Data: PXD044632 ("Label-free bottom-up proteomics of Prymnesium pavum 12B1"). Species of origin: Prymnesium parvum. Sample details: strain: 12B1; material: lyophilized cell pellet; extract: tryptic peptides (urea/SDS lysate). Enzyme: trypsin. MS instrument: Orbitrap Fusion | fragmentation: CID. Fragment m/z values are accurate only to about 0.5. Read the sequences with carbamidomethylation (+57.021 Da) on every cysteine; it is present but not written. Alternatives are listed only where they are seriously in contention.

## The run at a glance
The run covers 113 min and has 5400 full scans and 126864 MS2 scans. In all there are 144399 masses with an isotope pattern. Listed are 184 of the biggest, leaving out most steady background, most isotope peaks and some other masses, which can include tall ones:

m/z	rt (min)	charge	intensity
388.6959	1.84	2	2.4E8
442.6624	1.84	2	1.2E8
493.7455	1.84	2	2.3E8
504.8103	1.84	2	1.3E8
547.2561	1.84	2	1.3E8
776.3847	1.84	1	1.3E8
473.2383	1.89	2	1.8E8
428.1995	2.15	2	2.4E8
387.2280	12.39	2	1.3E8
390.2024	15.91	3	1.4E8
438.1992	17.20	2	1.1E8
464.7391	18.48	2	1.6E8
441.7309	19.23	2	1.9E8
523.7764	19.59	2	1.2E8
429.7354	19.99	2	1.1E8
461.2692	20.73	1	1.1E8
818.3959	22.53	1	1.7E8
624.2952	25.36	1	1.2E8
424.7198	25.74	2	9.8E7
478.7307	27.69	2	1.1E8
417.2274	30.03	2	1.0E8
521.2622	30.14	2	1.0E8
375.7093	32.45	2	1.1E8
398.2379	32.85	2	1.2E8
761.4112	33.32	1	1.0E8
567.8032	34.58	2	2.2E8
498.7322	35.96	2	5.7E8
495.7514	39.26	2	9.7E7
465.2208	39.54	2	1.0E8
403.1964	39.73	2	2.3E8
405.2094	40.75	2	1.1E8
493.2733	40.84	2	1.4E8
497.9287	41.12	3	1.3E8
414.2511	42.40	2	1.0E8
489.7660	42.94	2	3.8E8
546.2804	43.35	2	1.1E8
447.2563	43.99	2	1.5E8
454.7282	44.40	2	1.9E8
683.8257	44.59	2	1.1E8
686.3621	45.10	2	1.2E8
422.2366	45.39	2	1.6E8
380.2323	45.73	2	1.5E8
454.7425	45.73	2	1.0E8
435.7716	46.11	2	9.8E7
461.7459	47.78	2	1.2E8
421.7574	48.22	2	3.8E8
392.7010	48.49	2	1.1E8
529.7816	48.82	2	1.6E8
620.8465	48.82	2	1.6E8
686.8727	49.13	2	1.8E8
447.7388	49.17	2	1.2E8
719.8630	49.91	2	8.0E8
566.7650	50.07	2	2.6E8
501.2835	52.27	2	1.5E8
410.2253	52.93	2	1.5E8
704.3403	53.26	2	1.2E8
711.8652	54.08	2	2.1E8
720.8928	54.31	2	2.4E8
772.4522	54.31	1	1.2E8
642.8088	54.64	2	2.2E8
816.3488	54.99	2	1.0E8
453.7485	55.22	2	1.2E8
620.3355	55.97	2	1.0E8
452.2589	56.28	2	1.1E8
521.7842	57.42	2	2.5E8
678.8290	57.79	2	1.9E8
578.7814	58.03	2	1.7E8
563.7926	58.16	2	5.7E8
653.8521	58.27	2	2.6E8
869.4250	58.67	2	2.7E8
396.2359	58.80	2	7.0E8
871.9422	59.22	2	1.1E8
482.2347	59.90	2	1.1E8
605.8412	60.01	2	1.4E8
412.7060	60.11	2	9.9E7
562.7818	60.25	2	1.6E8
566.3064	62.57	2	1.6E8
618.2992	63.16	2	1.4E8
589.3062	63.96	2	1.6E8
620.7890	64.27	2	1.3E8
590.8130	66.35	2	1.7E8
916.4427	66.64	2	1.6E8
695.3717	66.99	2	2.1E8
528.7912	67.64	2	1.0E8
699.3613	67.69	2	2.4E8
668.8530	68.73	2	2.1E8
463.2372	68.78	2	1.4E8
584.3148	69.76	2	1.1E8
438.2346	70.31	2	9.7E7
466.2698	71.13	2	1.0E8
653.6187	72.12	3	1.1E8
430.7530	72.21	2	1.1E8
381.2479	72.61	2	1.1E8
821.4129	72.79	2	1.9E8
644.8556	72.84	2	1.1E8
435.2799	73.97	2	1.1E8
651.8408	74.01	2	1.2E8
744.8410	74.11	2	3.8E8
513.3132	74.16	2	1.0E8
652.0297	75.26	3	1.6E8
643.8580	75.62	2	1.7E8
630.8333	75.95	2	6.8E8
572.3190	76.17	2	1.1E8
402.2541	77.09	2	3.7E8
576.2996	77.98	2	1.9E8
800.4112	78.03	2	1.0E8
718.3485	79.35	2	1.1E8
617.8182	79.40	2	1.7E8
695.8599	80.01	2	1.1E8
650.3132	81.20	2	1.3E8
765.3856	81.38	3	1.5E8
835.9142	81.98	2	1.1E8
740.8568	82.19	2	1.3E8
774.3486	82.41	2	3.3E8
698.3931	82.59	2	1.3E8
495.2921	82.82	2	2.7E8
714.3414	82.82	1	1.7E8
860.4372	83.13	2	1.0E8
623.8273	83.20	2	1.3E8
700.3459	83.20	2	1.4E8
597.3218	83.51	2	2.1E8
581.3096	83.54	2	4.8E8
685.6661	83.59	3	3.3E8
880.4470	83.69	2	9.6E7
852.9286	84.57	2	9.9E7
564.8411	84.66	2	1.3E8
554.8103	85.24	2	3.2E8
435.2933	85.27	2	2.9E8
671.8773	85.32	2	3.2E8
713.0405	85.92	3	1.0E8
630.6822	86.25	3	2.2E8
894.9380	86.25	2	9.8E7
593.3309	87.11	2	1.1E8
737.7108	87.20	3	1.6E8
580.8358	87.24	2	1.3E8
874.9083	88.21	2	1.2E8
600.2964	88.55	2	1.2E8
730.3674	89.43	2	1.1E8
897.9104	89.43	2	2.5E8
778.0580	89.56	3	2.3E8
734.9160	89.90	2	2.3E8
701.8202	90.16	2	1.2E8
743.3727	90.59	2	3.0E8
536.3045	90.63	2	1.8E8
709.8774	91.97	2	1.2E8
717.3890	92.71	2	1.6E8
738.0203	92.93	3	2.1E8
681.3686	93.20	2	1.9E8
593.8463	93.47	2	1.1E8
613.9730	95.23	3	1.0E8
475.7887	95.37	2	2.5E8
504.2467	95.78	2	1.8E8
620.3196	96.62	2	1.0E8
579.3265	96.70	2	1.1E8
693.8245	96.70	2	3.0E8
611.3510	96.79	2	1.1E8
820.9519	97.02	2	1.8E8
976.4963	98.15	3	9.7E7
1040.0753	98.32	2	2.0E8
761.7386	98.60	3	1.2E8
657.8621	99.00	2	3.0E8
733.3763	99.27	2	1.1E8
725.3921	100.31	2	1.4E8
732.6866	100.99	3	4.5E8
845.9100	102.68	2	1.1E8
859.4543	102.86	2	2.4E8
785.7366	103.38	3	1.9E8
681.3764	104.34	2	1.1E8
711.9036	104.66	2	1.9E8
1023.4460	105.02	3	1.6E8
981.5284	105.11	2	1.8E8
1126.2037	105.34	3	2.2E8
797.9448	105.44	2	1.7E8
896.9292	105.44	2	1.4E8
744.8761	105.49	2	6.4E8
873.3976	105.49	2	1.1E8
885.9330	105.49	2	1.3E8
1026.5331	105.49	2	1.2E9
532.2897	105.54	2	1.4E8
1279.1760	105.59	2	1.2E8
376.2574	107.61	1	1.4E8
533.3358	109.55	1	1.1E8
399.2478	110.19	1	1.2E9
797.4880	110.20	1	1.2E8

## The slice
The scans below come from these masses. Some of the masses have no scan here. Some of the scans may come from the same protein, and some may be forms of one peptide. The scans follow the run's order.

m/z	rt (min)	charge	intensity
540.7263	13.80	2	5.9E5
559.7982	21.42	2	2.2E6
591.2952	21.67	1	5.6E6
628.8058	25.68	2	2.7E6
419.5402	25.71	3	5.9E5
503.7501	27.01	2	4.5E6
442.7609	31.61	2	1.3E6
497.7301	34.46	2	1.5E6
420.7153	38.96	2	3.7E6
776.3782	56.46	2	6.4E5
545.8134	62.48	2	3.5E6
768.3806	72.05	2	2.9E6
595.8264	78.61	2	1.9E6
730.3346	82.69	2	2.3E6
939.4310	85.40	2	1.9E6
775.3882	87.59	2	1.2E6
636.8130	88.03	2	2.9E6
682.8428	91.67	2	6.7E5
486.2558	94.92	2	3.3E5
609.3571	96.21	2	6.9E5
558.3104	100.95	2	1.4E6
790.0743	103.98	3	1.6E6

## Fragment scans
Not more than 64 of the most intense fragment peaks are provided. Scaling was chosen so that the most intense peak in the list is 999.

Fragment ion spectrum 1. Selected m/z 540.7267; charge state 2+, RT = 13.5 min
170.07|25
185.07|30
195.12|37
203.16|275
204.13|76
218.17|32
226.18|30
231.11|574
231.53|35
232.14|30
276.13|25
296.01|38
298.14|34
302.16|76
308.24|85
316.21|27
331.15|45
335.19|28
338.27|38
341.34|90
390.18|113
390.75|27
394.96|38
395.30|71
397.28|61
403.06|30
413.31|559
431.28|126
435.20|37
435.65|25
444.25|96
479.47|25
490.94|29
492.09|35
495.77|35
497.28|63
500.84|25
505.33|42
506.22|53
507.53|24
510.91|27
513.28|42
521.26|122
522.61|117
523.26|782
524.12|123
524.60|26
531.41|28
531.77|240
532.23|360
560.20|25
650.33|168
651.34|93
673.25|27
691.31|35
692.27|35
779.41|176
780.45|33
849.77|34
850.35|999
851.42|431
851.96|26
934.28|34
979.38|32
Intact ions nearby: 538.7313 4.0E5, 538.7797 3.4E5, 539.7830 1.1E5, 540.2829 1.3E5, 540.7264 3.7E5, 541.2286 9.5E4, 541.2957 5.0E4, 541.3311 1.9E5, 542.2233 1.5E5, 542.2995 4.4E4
Marked peaks: 203.16 is a2, 231.11 is b2, 276.13 is y2, 302.16 is b3, 390.18 is y3, 431.28 is b4, 521.26 is y4, 531.77 is precursor-H2O++, 560.20 is b5, 650.33 is y5, 651.34 is y5 13C, 673.25 is b6-H2O, 691.31 is b6, 779.41 is y6, 780.45 is y6 13C, 850.35 is y7, 851.42 is y7 13C, 934.28 is b8, 979.38 is y8
Matches:
- TEAEEMNEK [very high]
Source protein: Ubiquitin-like domain-containing protein (AB1Y20_005040, A0AB34J318)

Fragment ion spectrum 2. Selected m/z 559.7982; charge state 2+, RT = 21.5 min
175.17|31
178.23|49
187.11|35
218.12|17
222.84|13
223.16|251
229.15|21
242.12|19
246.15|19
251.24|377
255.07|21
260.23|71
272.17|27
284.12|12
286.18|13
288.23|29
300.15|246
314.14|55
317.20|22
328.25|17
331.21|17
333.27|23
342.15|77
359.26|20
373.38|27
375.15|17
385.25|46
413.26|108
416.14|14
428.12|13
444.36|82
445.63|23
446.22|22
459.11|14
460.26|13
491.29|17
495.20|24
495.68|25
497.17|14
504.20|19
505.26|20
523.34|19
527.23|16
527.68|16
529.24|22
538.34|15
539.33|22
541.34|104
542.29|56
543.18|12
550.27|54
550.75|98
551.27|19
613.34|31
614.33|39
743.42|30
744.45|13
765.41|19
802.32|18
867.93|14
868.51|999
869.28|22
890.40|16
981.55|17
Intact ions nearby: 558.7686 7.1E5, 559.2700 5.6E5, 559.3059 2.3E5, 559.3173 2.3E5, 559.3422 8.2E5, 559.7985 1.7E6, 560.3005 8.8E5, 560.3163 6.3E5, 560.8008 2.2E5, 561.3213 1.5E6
Marked peaks: 223.16 is a2, 229.15 is y2-NH3, 251.24 is b2, 300.15 is y3-NH3, 317.20 is y3, 444.36 is b4-H2O, 529.24 is y5, 550.75 is precursor-H2O++, 868.51 is y8
Matches:
- HIPNQPDAVK [high]
Source protein: UDP-galactopyranose mutase C-terminal domain-containing protein (AB1Y20_004408, A0AB34IYR0)

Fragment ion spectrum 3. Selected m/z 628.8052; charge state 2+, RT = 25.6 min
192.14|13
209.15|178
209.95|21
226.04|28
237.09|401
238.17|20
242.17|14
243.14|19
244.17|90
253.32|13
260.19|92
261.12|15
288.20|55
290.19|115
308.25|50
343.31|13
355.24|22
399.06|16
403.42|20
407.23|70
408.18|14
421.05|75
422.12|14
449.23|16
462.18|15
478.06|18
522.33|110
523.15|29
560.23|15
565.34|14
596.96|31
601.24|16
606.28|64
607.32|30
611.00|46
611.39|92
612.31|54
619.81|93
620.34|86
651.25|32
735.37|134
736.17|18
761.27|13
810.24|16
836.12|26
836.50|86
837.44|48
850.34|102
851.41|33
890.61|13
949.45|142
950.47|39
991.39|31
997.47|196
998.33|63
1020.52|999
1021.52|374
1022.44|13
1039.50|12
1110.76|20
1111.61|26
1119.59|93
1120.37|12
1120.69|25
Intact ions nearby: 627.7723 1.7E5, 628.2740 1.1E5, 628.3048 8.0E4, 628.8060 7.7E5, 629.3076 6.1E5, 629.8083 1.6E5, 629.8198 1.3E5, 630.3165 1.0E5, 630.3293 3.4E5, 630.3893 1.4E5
Marked peaks: 209.15 is a2, 237.09 is b2, 260.19 is y2, 290.19 is b3-H2O, 308.25 is b3, 407.23 is b4, 408.18 is b4 13C, 522.33 is b5, 523.15 is b5 13C, 606.28 is y6, 607.32 is y6 13C, 619.81 is precursor-H2O++, 651.25 is b6, 735.37 is y7, 736.17 is y7 13C, 850.34 is y8, 851.41 is y8 13C, 949.45 is y9, 950.47 is y9 13C, 997.47 is b10, 998.33 is b10 13C, 1020.52 is y10, 1021.52 is y10 13C, 1119.59 is y11
Matches:
- HVAVDEGSSDLK [very high]
Source protein: Redoxin domain-containing protein (AB1Y20_017343, A0AB34JK80)

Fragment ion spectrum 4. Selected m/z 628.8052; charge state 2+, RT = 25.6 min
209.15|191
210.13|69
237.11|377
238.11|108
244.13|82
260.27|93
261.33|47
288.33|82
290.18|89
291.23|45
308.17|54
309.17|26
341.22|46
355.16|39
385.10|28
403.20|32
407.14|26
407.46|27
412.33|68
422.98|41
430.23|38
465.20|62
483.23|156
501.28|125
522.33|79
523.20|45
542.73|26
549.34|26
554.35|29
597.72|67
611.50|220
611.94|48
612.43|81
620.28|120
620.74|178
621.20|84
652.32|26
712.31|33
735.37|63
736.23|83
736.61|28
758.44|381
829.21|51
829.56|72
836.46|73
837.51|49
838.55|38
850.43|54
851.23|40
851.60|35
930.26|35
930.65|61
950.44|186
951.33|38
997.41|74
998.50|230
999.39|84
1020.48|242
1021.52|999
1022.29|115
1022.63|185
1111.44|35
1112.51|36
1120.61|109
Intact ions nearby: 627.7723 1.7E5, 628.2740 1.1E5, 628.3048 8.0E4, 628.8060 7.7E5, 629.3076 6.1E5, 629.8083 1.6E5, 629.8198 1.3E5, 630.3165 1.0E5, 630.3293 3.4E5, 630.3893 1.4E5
Same precursor as scan 3 and at about the same time. The peaks in common include scan 3's b3, b4, b5, b10, y2, y7, y8 and y10.
Marked peaks: 209.15 is a2, 237.11 is b2, 260.27 is y2, 290.18 is b3-H2O, 308.17 is b3, 407.46 is b4, 522.33 is b5, 549.34 is y5, 735.37 is y7, 850.43 is y8, 997.41 is b10, 1020.48 is y10
Matches:
- HVAVDEGSSDLK [very high]
Source protein: Redoxin domain-containing protein (AB1Y20_017343, A0AB34JK80)

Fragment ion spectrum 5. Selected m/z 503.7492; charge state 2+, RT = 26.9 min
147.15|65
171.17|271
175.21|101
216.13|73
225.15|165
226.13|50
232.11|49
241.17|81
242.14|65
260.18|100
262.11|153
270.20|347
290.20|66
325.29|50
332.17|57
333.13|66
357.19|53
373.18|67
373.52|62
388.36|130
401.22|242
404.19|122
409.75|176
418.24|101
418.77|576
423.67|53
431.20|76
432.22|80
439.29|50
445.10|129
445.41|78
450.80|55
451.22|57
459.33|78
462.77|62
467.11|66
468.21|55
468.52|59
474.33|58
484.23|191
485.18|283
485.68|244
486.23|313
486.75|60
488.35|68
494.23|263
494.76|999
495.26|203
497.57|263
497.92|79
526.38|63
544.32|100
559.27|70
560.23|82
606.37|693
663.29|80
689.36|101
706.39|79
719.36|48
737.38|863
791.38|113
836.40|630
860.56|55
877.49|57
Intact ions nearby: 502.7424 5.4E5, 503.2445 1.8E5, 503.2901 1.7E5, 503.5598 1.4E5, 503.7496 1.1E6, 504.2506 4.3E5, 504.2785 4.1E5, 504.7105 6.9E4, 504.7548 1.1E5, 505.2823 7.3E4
Marked peaks: 171.17 is b2, 175.21 is y1, 270.20 is b3, 290.20 is y2, 401.22 is b4, 404.19 is y3, 409.75 is y7-H2O++, 418.77 is y7++, 474.33 is a5, 484.23 is b5-H2O, 494.76 is precursor-H2O++, 606.37 is y5, 689.36 is a7, 719.36 is y6-H2O, 737.38 is y6, 836.40 is y7
Matches:
- VAVMTTNDR [very high]
Source protein: Redoxin domain-containing protein (AB1Y20_017343, A0AB34JK80)

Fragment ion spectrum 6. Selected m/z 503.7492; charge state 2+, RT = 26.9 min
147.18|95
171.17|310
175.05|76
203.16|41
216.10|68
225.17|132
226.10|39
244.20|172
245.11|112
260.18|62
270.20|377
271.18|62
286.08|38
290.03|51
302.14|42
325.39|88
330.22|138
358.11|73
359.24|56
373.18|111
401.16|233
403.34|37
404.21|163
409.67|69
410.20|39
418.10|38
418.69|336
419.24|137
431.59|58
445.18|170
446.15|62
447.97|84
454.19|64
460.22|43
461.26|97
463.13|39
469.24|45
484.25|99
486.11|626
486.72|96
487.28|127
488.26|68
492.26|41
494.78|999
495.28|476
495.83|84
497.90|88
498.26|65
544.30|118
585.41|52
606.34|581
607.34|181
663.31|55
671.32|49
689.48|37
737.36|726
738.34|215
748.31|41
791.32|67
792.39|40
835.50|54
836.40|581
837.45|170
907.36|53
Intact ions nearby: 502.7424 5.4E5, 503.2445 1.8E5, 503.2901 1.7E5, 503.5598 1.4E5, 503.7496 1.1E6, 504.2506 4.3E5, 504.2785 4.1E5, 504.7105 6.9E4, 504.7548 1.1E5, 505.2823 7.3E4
Same precursor as scan 5 and at about the same time. Shared peaks include scan 5's b4, y1, y2, y3, y5, y6, y7 and y7++.
Marked peaks: 171.17 is b2, 175.05 is y1, 244.20 is y4-H2O++, 270.20 is b3, 290.03 is y2, 401.16 is b4, 404.21 is y3, 418.69 is y7++, 445.18 is y8-H2O++, 454.19 is y8++, 484.25 is b5-H2O, 494.78 is precursor-H2O++, 585.41 is b6-H2O, 606.34 is y5, 607.34 is y5 13C, 737.36 is y6, 738.34 is y6 13C, 836.40 is y7, 837.45 is y7 13C, 907.36 is y8
Matches:
- VAVMTTNDR [very high]
Source protein: Redoxin domain-containing protein (AB1Y20_017343, A0AB34JK80)

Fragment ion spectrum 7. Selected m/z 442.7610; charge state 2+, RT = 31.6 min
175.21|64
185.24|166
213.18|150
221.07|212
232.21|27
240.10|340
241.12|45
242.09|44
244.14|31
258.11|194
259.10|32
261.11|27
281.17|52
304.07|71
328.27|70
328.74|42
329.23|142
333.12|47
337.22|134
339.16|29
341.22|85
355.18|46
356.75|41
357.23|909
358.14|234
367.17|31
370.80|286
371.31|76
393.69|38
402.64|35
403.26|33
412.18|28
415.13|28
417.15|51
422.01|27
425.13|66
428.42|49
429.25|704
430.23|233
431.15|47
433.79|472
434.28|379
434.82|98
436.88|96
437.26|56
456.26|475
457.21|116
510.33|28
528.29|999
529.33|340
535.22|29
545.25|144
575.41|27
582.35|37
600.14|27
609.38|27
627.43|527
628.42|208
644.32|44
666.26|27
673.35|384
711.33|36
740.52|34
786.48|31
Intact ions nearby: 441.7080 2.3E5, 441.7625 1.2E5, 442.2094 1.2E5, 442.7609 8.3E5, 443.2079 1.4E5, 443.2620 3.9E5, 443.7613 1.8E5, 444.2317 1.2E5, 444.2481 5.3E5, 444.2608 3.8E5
Marked peaks: 240.10 is b3-H2O, 244.14 is y2-NH3, 258.11 is b3, 261.11 is y2, 329.23 is a4, 339.16 is b4-H2O, 357.23 is b4, 358.14 is b4 13C, 370.80 is y7++, 412.18 is y4-NH3, 429.25 is y4, 430.23 is y4 13C, 433.79 is precursor-H2O++, 456.26 is b5, 457.21 is b5 13C, 510.33 is y5-H2O, 528.29 is y5, 529.33 is y5 13C, 535.22 is b6-H2O, 609.38 is y6-H2O, 627.43 is y6, 628.42 is y6 13C, 740.52 is y7
Matches:
- GSLVVPANK [very high]
Source protein: Ubiquitin-like domain-containing protein (AB1Y20_005040, A0AB34J318)

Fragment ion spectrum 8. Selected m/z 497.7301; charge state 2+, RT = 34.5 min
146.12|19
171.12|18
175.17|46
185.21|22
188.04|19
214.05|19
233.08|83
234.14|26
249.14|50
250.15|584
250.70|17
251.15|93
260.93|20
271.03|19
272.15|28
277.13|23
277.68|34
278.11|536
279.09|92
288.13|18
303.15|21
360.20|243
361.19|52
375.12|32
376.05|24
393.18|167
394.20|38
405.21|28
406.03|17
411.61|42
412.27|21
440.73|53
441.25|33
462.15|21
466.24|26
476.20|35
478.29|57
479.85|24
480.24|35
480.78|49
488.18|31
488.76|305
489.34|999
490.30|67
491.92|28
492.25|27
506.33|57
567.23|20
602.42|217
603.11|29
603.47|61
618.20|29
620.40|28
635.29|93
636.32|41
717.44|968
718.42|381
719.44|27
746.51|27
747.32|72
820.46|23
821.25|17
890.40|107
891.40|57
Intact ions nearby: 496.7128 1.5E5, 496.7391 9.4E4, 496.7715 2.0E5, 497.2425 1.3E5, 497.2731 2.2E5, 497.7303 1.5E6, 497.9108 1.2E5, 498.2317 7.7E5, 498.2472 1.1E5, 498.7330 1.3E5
Marked peaks: 175.17 is y1, 250.15 is a2, 278.11 is b2, 303.15 is y2, 360.20 is y3, 361.19 is y3 13C, 375.12 is b3-H2O, 393.18 is b3, 394.20 is b3 13C, 440.73 is y7++, 478.29 is a4, 488.18 is b4-H2O, 488.76 is precursor-H2O++, 506.33 is b4, 602.42 is y5, 618.20 is b5-NH3, 635.29 is b5, 636.32 is b5 13C, 717.44 is y6, 718.42 is y6 13C, 820.46 is b7
Matches:
- NYDIEGQR [very high]
Source protein: Ubiquitin-like domain-containing protein (AB1Y20_005040, A0AB34J318)

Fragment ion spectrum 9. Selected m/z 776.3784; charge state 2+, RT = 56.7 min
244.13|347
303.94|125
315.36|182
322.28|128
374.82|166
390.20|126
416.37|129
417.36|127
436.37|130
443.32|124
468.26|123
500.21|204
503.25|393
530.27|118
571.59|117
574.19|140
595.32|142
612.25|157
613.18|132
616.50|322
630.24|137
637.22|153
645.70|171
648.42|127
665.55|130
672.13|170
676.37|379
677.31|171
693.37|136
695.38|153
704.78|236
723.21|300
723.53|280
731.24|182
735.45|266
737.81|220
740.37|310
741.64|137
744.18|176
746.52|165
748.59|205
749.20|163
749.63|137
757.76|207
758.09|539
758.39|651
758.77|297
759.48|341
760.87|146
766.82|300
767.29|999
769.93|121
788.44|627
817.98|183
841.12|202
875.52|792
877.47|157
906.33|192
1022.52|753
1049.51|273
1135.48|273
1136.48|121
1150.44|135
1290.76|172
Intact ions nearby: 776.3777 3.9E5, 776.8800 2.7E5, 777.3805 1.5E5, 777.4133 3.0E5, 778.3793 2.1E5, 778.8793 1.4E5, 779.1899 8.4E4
Marked peaks: 244.13 is y2, 315.36 is y3, 416.37 is y4, 503.25 is y5, 530.27 is b5, 616.50 is y6, 676.37 is y13++, 677.31 is b6, 767.29 is precursor-H2O++, 788.44 is y8, 875.52 is y9, 1022.52 is y10, 1049.51 is b10, 1135.48 is y11
Matches:
- LSSEIM(+15.99)SGDLSTAPK [very high]
Source protein: UDP-galactopyranose mutase C-terminal domain-containing protein (AB1Y20_004408, A0AB34IYR0)

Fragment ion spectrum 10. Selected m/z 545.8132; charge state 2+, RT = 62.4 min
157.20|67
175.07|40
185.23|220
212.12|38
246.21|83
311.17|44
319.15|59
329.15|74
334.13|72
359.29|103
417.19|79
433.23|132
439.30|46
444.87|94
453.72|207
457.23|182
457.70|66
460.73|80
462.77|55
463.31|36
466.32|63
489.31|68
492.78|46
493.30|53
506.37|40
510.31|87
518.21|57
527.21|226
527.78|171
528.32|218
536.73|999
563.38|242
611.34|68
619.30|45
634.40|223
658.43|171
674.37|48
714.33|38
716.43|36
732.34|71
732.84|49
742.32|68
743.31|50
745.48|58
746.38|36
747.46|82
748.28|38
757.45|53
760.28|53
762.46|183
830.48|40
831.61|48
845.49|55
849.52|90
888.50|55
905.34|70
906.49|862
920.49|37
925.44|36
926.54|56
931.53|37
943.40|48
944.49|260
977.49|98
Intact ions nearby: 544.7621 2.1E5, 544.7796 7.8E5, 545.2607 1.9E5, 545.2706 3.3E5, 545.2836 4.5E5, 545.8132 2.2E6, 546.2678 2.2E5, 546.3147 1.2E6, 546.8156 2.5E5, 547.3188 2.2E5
Marked peaks: 157.20 is a2, 185.23 is b2, 246.21 is y2, 311.17 is b4-H2O, 329.15 is b4, 359.29 is y3, 439.30 is b5-H2O, 444.87 is y9-H2O++, 453.72 is y9++, 457.23 is b5, 506.37 is y4, 510.31 is b6-H2O, 528.32 is b6, 536.73 is precursor-H2O++, 563.38 is y5, 634.40 is y6, 714.33 is b8-H2O, 732.34 is b8, 745.48 is y7-NH3, 746.38 is y7-NH3 13C, 762.46 is y7, 845.49 is b9, 849.52 is y8, 888.50 is y9-H2O, 906.49 is y9, 926.54 is b10-H2O, 944.49 is b10, 977.49 is y10
Matches:
- LAGSQAGFLVK [very high]
Source protein: Ubiquitin-like domain-containing protein (AB1Y20_005040, A0AB34J318)

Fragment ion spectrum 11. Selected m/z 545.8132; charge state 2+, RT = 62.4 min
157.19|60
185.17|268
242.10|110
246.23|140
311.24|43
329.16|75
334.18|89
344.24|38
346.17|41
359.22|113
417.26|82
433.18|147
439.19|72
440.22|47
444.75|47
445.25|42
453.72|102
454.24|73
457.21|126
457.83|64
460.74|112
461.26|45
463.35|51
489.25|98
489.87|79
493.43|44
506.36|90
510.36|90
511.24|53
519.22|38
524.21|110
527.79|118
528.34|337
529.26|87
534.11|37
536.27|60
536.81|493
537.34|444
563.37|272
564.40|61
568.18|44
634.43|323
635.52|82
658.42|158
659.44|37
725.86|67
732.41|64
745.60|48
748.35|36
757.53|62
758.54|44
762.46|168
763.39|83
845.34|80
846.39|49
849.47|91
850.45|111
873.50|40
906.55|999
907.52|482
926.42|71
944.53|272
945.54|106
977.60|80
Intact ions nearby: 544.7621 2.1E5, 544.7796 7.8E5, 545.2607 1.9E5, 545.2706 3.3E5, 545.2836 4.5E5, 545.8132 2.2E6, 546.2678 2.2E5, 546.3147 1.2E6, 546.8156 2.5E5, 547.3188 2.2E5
The same precursor as scan 10 and at about the same time. The peaks in common include scan 10's y4, y5, y6, y7, y8, y9, y9++ and y10.
Marked peaks: 157.19 is a2, 185.17 is b2, 242.10 is b3, 246.23 is y2, 311.24 is b4-H2O, 329.16 is b4, 359.22 is y3, 439.19 is b5-H2O, 453.72 is y9++, 457.21 is b5, 489.25 is y10++ or y4-NH3, 506.36 is y4, 510.36 is b6-H2O, 528.34 is b6, 529.26 is b6 13C, 536.81 is precursor-H2O++, 563.37 is y5, 564.40 is y5 13C, 568.18 is b7-NH3, 634.43 is y6, 635.52 is y6 13C, 732.41 is b8, 762.46 is y7, 763.39 is y7 13C, 845.34 is b9, 846.39 is b9 13C, 849.47 is y8, 906.55 is y9, 907.52 is y9 13C, 926.42 is b10-H2O, 944.53 is b10, 945.54 is b10 13C, 977.60 is y10
Matches:
- LAGSQAGFLVK [very high]
Source protein: Ubiquitin-like domain-containing protein (AB1Y20_005040, A0AB34J318)

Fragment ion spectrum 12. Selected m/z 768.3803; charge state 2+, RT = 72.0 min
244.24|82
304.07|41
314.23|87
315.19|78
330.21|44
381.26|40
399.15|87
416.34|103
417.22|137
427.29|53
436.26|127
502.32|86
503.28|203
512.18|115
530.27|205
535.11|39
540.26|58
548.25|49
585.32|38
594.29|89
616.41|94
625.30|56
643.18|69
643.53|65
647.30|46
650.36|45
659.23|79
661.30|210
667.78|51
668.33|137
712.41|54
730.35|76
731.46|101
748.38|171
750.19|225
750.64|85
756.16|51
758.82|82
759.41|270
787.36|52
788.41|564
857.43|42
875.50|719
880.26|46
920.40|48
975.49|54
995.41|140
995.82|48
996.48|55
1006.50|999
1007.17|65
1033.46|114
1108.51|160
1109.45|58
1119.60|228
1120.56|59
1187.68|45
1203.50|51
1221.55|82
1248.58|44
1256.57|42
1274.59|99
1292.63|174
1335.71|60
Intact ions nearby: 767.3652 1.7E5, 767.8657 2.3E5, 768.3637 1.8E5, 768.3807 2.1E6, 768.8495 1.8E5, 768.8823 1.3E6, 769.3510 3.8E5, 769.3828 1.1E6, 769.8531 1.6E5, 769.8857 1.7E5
Compared with scan 9, the neutral mass is about 16.00 Da lighter. Recurring here: that scan's b5, y2, y3, y4, y5, y6, y8 and y9. Shifted by that mass, divided by the ion's charge: that scan's b6 to 661.30, b10 to 1033.46, y10 to 1006.50, y11 to 1119.60, y13++ to 668.33.
Marked peaks: 244.24 is y2, 315.19 is y3, 399.15 is b4-H2O or y4-NH3, 416.34 is y4, 417.22 is b4, 502.32 is a5, 503.28 is y5, 512.18 is b5-H2O, 530.27 is b5, 616.41 is y6, 661.30 is b6, 668.33 is y13++, 730.35 is b7-H2O, 731.46 is y7, 748.38 is b7, 759.41 is precursor-H2O++, 787.36 is b8-H2O, 788.41 is y8, 857.43 is y9-H2O, 875.50 is y9, 920.40 is b9, 1006.50 is y10, 1033.46 is b10, 1119.60 is y11, 1120.56 is b11, 1203.50 is b12-H2O, 1221.55 is b12, 1248.58 is y12, 1274.59 is b13-H2O, 1292.63 is b13, 1335.71 is y13
Matches:
- LSSEIMSGDLSTAPK [very high]
Source protein: UDP-galactopyranose mutase C-terminal domain-containing protein (AB1Y20_004408, A0AB34IYR0)

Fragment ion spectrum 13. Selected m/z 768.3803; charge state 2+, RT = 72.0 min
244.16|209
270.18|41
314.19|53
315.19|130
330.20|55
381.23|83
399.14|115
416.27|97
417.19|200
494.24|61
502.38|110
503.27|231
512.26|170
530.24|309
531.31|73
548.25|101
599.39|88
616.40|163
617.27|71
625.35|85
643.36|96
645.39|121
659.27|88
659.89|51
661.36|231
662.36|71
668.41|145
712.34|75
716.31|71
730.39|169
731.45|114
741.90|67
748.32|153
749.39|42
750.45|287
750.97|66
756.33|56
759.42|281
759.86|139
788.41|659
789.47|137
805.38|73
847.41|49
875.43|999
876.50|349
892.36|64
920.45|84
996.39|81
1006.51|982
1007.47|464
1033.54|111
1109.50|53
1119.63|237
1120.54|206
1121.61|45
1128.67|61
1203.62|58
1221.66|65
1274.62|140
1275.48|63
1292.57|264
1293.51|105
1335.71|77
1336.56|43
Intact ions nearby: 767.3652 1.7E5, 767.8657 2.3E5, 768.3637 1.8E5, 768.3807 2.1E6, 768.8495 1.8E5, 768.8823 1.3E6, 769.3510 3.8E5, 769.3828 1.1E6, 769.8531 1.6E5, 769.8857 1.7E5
The same precursor as scan 12 and at about the same time. The peaks in common include scan 12's y5, y6, y8, y9, y10, y11, y13 and y13++.
Marked peaks: 244.16 is y2, 270.18 is b3-H2O, 315.19 is y3, 399.14 is b4-H2O, 416.27 is y4, 417.19 is b4, 503.27 is y5, 512.26 is b5-H2O, 530.24 is b5, 531.31 is b5 13C, 599.39 is y6-NH3, 616.40 is y6, 617.27 is y6 13C, 643.36 is b6-H2O, 659.27 is y13-H2O++, 661.36 is b6, 662.36 is b6 13C, 668.41 is y13++, 712.34 is y14++, 730.39 is b7-H2O, 748.32 is b7, 749.39 is b7 13C, 759.42 is precursor-H2O++, 788.41 is y8, 789.47 is y8 13C, 805.38 is b8, 875.43 is y9, 876.50 is y9 13C, 892.36 is a9, 920.45 is b9, 1006.51 is y10, 1007.47 is y10 13C, 1033.54 is b10, 1119.63 is y11, 1120.54 is b11, 1121.61 is b11 13C, 1203.62 is b12-H2O, 1221.66 is b12, 1274.62 is b13-H2O, 1275.48 is b13-H2O 13C, 1292.57 is b13, 1293.51 is b13 13C, 1335.71 is y13, 1336.56 is y13 13C
Matches:
- LSSEIMSGDLSTAPK [very high]
Source protein: UDP-galactopyranose mutase C-terminal domain-containing protein (AB1Y20_004408, A0AB34IYR0)

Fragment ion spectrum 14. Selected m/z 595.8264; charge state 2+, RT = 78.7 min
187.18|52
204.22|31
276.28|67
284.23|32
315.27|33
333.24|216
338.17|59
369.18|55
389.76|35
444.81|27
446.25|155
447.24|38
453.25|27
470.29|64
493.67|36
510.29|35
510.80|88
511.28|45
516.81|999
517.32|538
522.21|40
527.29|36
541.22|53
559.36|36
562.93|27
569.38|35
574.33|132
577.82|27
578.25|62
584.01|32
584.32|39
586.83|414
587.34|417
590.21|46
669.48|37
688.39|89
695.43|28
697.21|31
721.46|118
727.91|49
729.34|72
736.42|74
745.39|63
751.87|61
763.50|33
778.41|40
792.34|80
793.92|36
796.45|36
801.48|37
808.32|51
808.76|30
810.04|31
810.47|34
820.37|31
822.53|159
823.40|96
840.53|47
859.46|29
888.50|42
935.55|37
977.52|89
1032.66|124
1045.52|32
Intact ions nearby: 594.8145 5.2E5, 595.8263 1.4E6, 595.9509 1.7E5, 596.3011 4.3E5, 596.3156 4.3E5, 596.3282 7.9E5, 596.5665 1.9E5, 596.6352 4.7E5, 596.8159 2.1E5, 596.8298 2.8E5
Marked peaks: 276.28 is y2, 315.27 is y3-H2O, 333.24 is y3, 369.18 is b4, 446.25 is y4, 447.24 is y4 13C, 470.29 is b5, 516.81 is y9++, 574.33 is y5, 586.83 is precursor-H2O++, 721.46 is y6, 745.39 is b7, 822.53 is y7, 823.40 is y7 13C, 840.53 is b8-H2O, 935.55 is y8, 1032.66 is y9
Matches:
- GTPITFQLGTR [very high]
Source protein: peptidylprolyl isomerase (AB1Y20_021007, A0AB34JH55)

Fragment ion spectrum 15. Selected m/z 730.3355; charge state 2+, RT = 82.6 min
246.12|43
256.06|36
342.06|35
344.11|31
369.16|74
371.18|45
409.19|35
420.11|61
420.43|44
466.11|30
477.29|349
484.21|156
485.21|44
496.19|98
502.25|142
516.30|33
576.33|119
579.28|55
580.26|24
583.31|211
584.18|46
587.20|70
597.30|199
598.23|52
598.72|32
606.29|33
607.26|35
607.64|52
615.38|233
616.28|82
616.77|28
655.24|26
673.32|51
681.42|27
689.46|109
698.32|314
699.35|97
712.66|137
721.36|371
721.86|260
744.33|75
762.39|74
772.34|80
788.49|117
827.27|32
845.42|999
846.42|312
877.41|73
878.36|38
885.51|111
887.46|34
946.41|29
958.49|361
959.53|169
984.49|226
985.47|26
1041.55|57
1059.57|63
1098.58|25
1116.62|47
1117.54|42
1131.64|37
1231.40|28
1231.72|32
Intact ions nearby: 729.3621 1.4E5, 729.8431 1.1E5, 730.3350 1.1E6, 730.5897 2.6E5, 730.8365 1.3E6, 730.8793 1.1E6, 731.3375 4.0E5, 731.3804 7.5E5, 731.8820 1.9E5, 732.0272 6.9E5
Marked peaks: 246.12 is y2, 344.11 is b3, 409.19 is y3, 484.21 is b5-H2O, 496.19 is y4, 502.25 is b5, 583.31 is y5, 584.18 is y5 13C, 597.30 is b6-H2O, 598.23 is b6-H2O 13C, 615.38 is b6, 616.28 is b6 13C, 698.32 is y6, 699.35 is y6 13C, 721.36 is precursor-H2O++, 744.33 is b7-H2O, 762.39 is b7, 845.42 is y7, 846.42 is y7 13C, 877.41 is b8, 878.36 is b8 13C, 946.41 is b9-H2O, 958.49 is y8, 959.53 is y8 13C, 1041.55 is y9-H2O, 1059.57 is y9, 1098.58 is y10-H2O, 1116.62 is y10, 1231.72 is y11
Matches:
- LDDGTIFDSSYAR [very high]
Source protein: peptidylprolyl isomerase (AB1Y20_021007, A0AB34JH55)

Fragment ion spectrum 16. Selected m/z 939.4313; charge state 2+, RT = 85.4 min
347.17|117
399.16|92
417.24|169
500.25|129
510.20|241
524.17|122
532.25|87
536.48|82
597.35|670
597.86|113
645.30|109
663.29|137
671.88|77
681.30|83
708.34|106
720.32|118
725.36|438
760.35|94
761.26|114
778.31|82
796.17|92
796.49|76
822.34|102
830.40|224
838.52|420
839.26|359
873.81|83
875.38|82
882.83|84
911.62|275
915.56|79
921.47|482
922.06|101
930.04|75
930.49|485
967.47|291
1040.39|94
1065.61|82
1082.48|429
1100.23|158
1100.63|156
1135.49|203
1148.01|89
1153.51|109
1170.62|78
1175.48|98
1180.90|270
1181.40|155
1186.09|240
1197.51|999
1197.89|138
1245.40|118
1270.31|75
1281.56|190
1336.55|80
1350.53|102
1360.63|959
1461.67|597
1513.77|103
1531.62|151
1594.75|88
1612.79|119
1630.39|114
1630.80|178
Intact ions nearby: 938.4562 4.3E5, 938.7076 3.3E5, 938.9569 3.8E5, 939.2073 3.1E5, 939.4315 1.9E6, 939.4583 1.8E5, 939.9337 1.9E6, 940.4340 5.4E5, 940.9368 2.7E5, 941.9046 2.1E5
Marked peaks: 347.17 is y3, 399.16 is b4-H2O, 417.24 is b4, 500.25 is b5-H2O, 510.20 is y4, 597.35 is y5, 663.29 is b6-H2O, 671.88 is y11-H2O++, 681.30 is b6, 708.34 is y6-NH3, 725.36 is y6, 778.31 is b7-H2O, 838.52 is y7, 839.26 is y14++, 882.83 is y15++, 930.49 is precursor-H2O++, 967.47 is y8, 1040.39 is b9, 1082.48 is y9, 1135.49 is b10-H2O, 1153.51 is b10, 1197.51 is y10, 1281.56 is b11, 1350.53 is b12-H2O, 1360.63 is y11, 1461.67 is y12, 1531.62 is b13, 1612.79 is b14-H2O, 1630.80 is b14
Matches:
- LSSETYDDELQSYVTK [very high]
Source protein: Ubiquitin-like domain-containing protein (AB1Y20_005040, A0AB34J318)

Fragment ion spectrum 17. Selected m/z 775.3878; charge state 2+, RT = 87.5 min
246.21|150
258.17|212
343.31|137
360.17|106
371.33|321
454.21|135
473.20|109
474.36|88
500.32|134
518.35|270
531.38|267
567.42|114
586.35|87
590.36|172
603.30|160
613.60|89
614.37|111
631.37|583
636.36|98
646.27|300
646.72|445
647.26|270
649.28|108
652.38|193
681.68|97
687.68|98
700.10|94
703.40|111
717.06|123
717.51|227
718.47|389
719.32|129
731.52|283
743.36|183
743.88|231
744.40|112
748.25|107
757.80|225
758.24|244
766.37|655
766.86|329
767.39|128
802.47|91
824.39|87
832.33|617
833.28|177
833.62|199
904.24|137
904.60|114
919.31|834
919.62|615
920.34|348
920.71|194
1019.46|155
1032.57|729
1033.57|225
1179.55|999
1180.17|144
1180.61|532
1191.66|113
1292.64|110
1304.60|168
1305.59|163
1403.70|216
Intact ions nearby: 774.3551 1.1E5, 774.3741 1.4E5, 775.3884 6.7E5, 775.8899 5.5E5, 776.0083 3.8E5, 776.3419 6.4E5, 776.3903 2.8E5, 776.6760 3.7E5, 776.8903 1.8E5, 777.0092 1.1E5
Marked peaks: 246.21 is y2, 258.17 is b3, 343.31 is a4, 371.33 is b4, 500.32 is b5-H2O, 518.35 is b5, 531.38 is y5, 590.36 is y11++, 603.30 is a6, 631.37 is b6, 646.27 is y6, 703.40 is y13++, 717.51 is y7, 718.47 is b7, 719.32 is b7 13C, 766.37 is precursor-H2O++, 832.33 is y8, 833.28 is y8 13C, 833.62 is b8, 904.60 is b9, 919.31 is y9, 1019.46 is b10, 1032.57 is y10, 1033.57 is y10 13C, 1179.55 is y11, 1191.66 is b12, 1292.64 is y12, 1304.60 is b13, 1305.59 is b13 13C, 1403.70 is b14
Matches:
- SGLIM(+15.99)LSDADGDIVK [very high]
Source protein: Redoxin domain-containing protein (AB1Y20_017343, A0AB34JK80)

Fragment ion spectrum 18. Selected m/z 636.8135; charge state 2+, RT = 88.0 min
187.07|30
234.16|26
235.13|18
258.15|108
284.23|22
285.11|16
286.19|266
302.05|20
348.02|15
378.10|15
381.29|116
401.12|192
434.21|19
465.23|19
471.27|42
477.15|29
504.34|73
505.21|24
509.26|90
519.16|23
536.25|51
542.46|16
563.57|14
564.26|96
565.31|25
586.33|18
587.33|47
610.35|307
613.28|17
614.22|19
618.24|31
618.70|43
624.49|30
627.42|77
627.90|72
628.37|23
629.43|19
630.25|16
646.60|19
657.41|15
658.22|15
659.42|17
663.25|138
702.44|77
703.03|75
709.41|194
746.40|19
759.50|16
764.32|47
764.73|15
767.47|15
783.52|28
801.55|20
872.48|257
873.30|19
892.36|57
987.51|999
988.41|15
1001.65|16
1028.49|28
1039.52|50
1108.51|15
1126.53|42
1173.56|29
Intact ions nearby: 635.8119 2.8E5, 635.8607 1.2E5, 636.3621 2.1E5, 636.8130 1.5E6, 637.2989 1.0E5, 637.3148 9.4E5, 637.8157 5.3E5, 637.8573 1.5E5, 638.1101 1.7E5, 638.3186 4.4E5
Marked peaks: 234.16 is y2, 258.15 is a2, 286.19 is b2, 381.29 is y3, 401.12 is b3, 509.26 is y4, 536.25 is a4, 564.26 is b4, 565.31 is b4 13C, 587.33 is y9++, 610.35 is y5, 627.90 is precursor-H2O++, 663.25 is b5, 709.41 is y6, 764.32 is b6, 872.48 is y7, 873.30 is y7 13C, 892.36 is b7, 987.51 is y8, 988.41 is y8 13C, 1039.52 is b8, 1126.53 is b9, 1173.56 is y9
Matches:
- VWDYVTQFSK [very high]
Source protein: UDP-galactopyranose mutase C-terminal domain-containing protein (AB1Y20_004408, A0AB34IYR0)

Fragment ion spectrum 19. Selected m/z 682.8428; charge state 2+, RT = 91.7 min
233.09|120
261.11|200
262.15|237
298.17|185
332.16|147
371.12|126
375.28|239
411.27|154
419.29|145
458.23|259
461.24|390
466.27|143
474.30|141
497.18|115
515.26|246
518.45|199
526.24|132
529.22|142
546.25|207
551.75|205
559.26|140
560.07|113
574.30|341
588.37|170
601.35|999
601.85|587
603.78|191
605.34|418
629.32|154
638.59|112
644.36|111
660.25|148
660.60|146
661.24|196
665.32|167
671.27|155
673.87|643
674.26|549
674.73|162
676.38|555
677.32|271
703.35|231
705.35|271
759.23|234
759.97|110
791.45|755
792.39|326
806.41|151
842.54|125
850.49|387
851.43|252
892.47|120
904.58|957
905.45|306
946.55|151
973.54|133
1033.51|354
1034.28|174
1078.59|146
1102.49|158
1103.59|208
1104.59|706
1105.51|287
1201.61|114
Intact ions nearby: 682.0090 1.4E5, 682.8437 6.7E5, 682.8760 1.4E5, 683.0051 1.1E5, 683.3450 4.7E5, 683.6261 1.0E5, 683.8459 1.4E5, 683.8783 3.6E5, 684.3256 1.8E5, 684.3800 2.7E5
Marked peaks: 233.09 is a2, 261.11 is b2, 332.16 is b3, 419.29 is y3, 461.24 is b4, 518.45 is y4, 546.25 is a5, 574.30 is b5, 588.37 is y5-NH3, 601.35 is y11++, 605.34 is y5, 671.27 is b6-H2O, 673.87 is precursor-H2O++, 676.38 is y6, 677.32 is y6 13C, 791.45 is y7, 792.39 is y7 13C, 904.58 is y8, 905.45 is y8 13C, 946.55 is b9, 1033.51 is y9, 1104.59 is y10, 1105.51 is y10 13C, 1201.61 is y11
Matches:
- YPAELDASVLMR [very high]
Source protein: UDP-galactopyranose mutase C-terminal domain-containing protein (AB1Y20_004408, A0AB34IYR0)

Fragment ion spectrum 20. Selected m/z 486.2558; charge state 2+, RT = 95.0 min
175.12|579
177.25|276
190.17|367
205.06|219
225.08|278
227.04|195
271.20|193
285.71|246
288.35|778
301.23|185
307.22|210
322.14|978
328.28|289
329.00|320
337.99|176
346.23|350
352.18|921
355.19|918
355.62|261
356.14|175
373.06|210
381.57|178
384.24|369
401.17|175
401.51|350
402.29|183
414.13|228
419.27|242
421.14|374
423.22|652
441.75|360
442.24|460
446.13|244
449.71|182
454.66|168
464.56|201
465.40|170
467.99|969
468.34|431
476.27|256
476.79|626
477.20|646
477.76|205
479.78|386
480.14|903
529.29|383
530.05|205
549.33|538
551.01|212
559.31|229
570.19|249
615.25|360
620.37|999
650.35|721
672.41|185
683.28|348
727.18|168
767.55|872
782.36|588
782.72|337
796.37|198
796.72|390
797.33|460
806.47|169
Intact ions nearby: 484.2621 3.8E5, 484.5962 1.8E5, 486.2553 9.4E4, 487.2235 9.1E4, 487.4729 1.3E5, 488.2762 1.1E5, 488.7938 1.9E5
Marked peaks: 175.12 is y1, 205.06 is b2, 322.14 is y2, 352.18 is b3, 384.24 is y6++, 421.14 is y3, 423.22 is b4, 477.20 is precursor-H2O++, 549.33 is y4, 620.37 is y5, 650.35 is b6, 767.55 is y6, 797.33 is b7
Matches:
- GFFAQVFR [very high]
Source protein: Ubiquitin thioesterase OTU (AB1Y20_016472, A0AB34IGU7)

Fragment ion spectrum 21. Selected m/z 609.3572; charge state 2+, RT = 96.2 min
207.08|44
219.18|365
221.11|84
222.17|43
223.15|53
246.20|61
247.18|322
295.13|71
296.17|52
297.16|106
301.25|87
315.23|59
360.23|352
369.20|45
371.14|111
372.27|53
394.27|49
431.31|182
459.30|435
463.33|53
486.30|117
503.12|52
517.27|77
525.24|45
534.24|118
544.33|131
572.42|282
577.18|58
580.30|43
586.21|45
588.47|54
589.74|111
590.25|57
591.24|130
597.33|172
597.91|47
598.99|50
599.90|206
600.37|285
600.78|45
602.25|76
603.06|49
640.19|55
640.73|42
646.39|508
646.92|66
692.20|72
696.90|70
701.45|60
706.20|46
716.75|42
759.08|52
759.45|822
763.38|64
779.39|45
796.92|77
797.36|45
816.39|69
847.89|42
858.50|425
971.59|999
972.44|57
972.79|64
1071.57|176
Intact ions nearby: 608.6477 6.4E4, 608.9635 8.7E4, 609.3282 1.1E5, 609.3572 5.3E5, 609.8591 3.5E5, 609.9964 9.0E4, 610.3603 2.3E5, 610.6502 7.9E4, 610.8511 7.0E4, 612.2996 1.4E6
Marked peaks: 219.18 is a2, 246.20 is y2, 247.18 is b2, 360.23 is b3, 431.31 is a4, 459.30 is b4, 486.30 is y9++, 517.27 is y5, 544.33 is a5, 572.42 is b5, 600.37 is precursor-H2O++, 646.39 is y6, 701.45 is b6, 759.45 is y7, 816.39 is b7, 858.50 is y8, 971.59 is y9, 1071.57 is b10
Matches:
- FVLVLEDGVVK [very high]
Source protein: Redoxin domain-containing protein (AB1Y20_017343, A0AB34JK80)

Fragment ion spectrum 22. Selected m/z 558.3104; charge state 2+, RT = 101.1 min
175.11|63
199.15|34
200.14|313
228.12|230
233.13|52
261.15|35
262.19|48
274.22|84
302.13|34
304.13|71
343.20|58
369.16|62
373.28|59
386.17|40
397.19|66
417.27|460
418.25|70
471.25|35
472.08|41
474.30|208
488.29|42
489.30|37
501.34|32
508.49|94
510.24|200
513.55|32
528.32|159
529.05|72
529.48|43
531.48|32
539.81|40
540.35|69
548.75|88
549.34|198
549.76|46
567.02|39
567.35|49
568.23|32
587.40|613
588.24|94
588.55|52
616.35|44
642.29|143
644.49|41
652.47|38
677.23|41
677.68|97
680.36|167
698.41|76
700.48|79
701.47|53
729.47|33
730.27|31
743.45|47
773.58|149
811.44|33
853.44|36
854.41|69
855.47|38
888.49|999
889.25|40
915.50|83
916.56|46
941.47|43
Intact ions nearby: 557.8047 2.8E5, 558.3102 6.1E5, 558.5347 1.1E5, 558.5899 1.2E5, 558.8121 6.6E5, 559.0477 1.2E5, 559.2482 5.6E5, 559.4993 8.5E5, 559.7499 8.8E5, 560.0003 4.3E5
Marked peaks: 175.11 is y1, 200.14 is a2, 228.12 is b2, 274.22 is y2, 343.20 is b3, 373.28 is y3, 474.30 is y4, 549.34 is precursor-H2O++, 587.40 is y5, 588.24 is y5 13C, 642.29 is b5, 743.45 is b6, 773.58 is y6, 888.49 is y7, 941.47 is b8
Matches:
- NIDWLTVVR [very high]
Source protein: Ubiquitin-like domain-containing protein (AB1Y20_005040, A0AB34J318)

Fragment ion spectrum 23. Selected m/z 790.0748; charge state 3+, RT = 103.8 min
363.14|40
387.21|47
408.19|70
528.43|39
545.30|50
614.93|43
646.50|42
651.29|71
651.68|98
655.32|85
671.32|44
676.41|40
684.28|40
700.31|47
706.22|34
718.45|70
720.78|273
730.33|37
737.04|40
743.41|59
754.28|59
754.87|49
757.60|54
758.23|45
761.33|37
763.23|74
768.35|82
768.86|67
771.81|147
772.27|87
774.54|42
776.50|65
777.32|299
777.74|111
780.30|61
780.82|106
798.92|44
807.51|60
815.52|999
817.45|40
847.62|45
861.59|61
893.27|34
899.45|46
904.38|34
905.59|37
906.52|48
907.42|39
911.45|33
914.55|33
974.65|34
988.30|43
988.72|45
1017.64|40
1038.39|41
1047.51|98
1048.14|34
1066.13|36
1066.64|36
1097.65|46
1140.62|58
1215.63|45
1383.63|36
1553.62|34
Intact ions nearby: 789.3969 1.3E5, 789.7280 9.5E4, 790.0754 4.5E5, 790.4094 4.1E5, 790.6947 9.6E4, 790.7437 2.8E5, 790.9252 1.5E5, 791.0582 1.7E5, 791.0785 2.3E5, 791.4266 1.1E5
Marked peaks: 387.21 is y3, 614.93 is y11++, 655.32 is b6, 671.32 is y12++, 700.31 is y6-H2O, 718.45 is y6, 720.78 is b13++, 768.35 is b14-H2O++, 777.32 is b14++, 815.52 is y7, 1097.65 is b20++, 1140.62 is b10, 1383.63 is b12
Matches:
- VLEEALKDELDQGLPDSEVLR [high]
Source protein: Ubiquitin-like domain-containing protein (AB1Y20_005040, A0AB34J318)

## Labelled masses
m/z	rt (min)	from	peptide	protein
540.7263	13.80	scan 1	TEAEEMNEK	Ubiquitin-like domain-containing protein (A0AB34J318)
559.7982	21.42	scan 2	HIPNQPDAVK	UDP-galactopyranose mutase C-terminal domain-containing protein (A0AB34IYR0)
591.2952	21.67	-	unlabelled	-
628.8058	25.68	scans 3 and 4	HVAVDEGSSDLK	Redoxin domain-containing protein (A0AB34JK80)
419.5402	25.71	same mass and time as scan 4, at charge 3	HVAVDEGSSDLK	Redoxin domain-containing protein (A0AB34JK80)
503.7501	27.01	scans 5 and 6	VAVMTTNDR	Redoxin domain-containing protein (A0AB34JK80)
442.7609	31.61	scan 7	GSLVVPANK	Ubiquitin-like domain-containing protein (A0AB34J318)
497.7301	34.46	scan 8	NYDIEGQR	Ubiquitin-like domain-containing protein (A0AB34J318)
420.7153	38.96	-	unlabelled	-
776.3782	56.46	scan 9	LSSEIM(+15.99)SGDLSTAPK	UDP-galactopyranose mutase C-terminal domain-containing protein (A0AB34IYR0)
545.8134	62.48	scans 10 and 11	LAGSQAGFLVK	Ubiquitin-like domain-containing protein (A0AB34J318)
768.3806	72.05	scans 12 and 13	LSSEIMSGDLSTAPK	UDP-galactopyranose mutase C-terminal domain-containing protein (A0AB34IYR0)
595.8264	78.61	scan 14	GTPITFQLGTR	peptidylprolyl isomerase (A0AB34JH55)
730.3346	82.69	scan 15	LDDGTIFDSSYAR	peptidylprolyl isomerase (A0AB34JH55)
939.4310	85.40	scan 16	LSSETYDDELQSYVTK	Ubiquitin-like domain-containing protein (A0AB34J318)
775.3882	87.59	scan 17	SGLIM(+15.99)LSDADGDIVK	Redoxin domain-containing protein (A0AB34JK80)
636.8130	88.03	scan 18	VWDYVTQFSK	UDP-galactopyranose mutase C-terminal domain-containing protein (A0AB34IYR0)
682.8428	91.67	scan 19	YPAELDASVLMR	UDP-galactopyranose mutase C-terminal domain-containing protein (A0AB34IYR0)
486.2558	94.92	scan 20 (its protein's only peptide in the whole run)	GFFAQVFR	Ubiquitin thioesterase OTU (A0AB34IGU7) (rests on one peptide)
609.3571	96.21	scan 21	FVLVLEDGVVK	Redoxin domain-containing protein (A0AB34JK80)
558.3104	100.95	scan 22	NIDWLTVVR	Ubiquitin-like domain-containing protein (A0AB34J318)
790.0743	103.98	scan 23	VLEEALKDELDQGLPDSEVLR	Ubiquitin-like domain-containing protein (A0AB34J318)

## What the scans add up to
- Scans 1, 7, 8, 10, 11, 16, 22 and 23: 7 peptides of Ubiquitin-like domain-containing protein (AB1Y20_005040, A0AB34J318). These scans cover residues 53-73, 88-95, 115-134, 284-292, 297-312 and 368-376 of its 424 residues.
- Scans 2, 9, 12, 13, 18 and 19: 4 peptides of UDP-galactopyranose mutase C-terminal domain-containing protein (AB1Y20_004408, A0AB34IYR0). These scans cover residues 47-61, 128-137, 229-240 and 362-371 of its 467 residues.
- Scans 3, 4, 5, 6, 17 and 21: 4 peptides of Redoxin domain-containing protein (AB1Y20_017343, A0AB34JK80). These scans cover residues 164-172, 190-204 and 223-245 of its 311 residues.
- Scans 14 and 15: 2 peptides of peptidylprolyl isomerase (AB1Y20_021007, A0AB34JH55). These scans cover residues 100-123 of its 196 residues.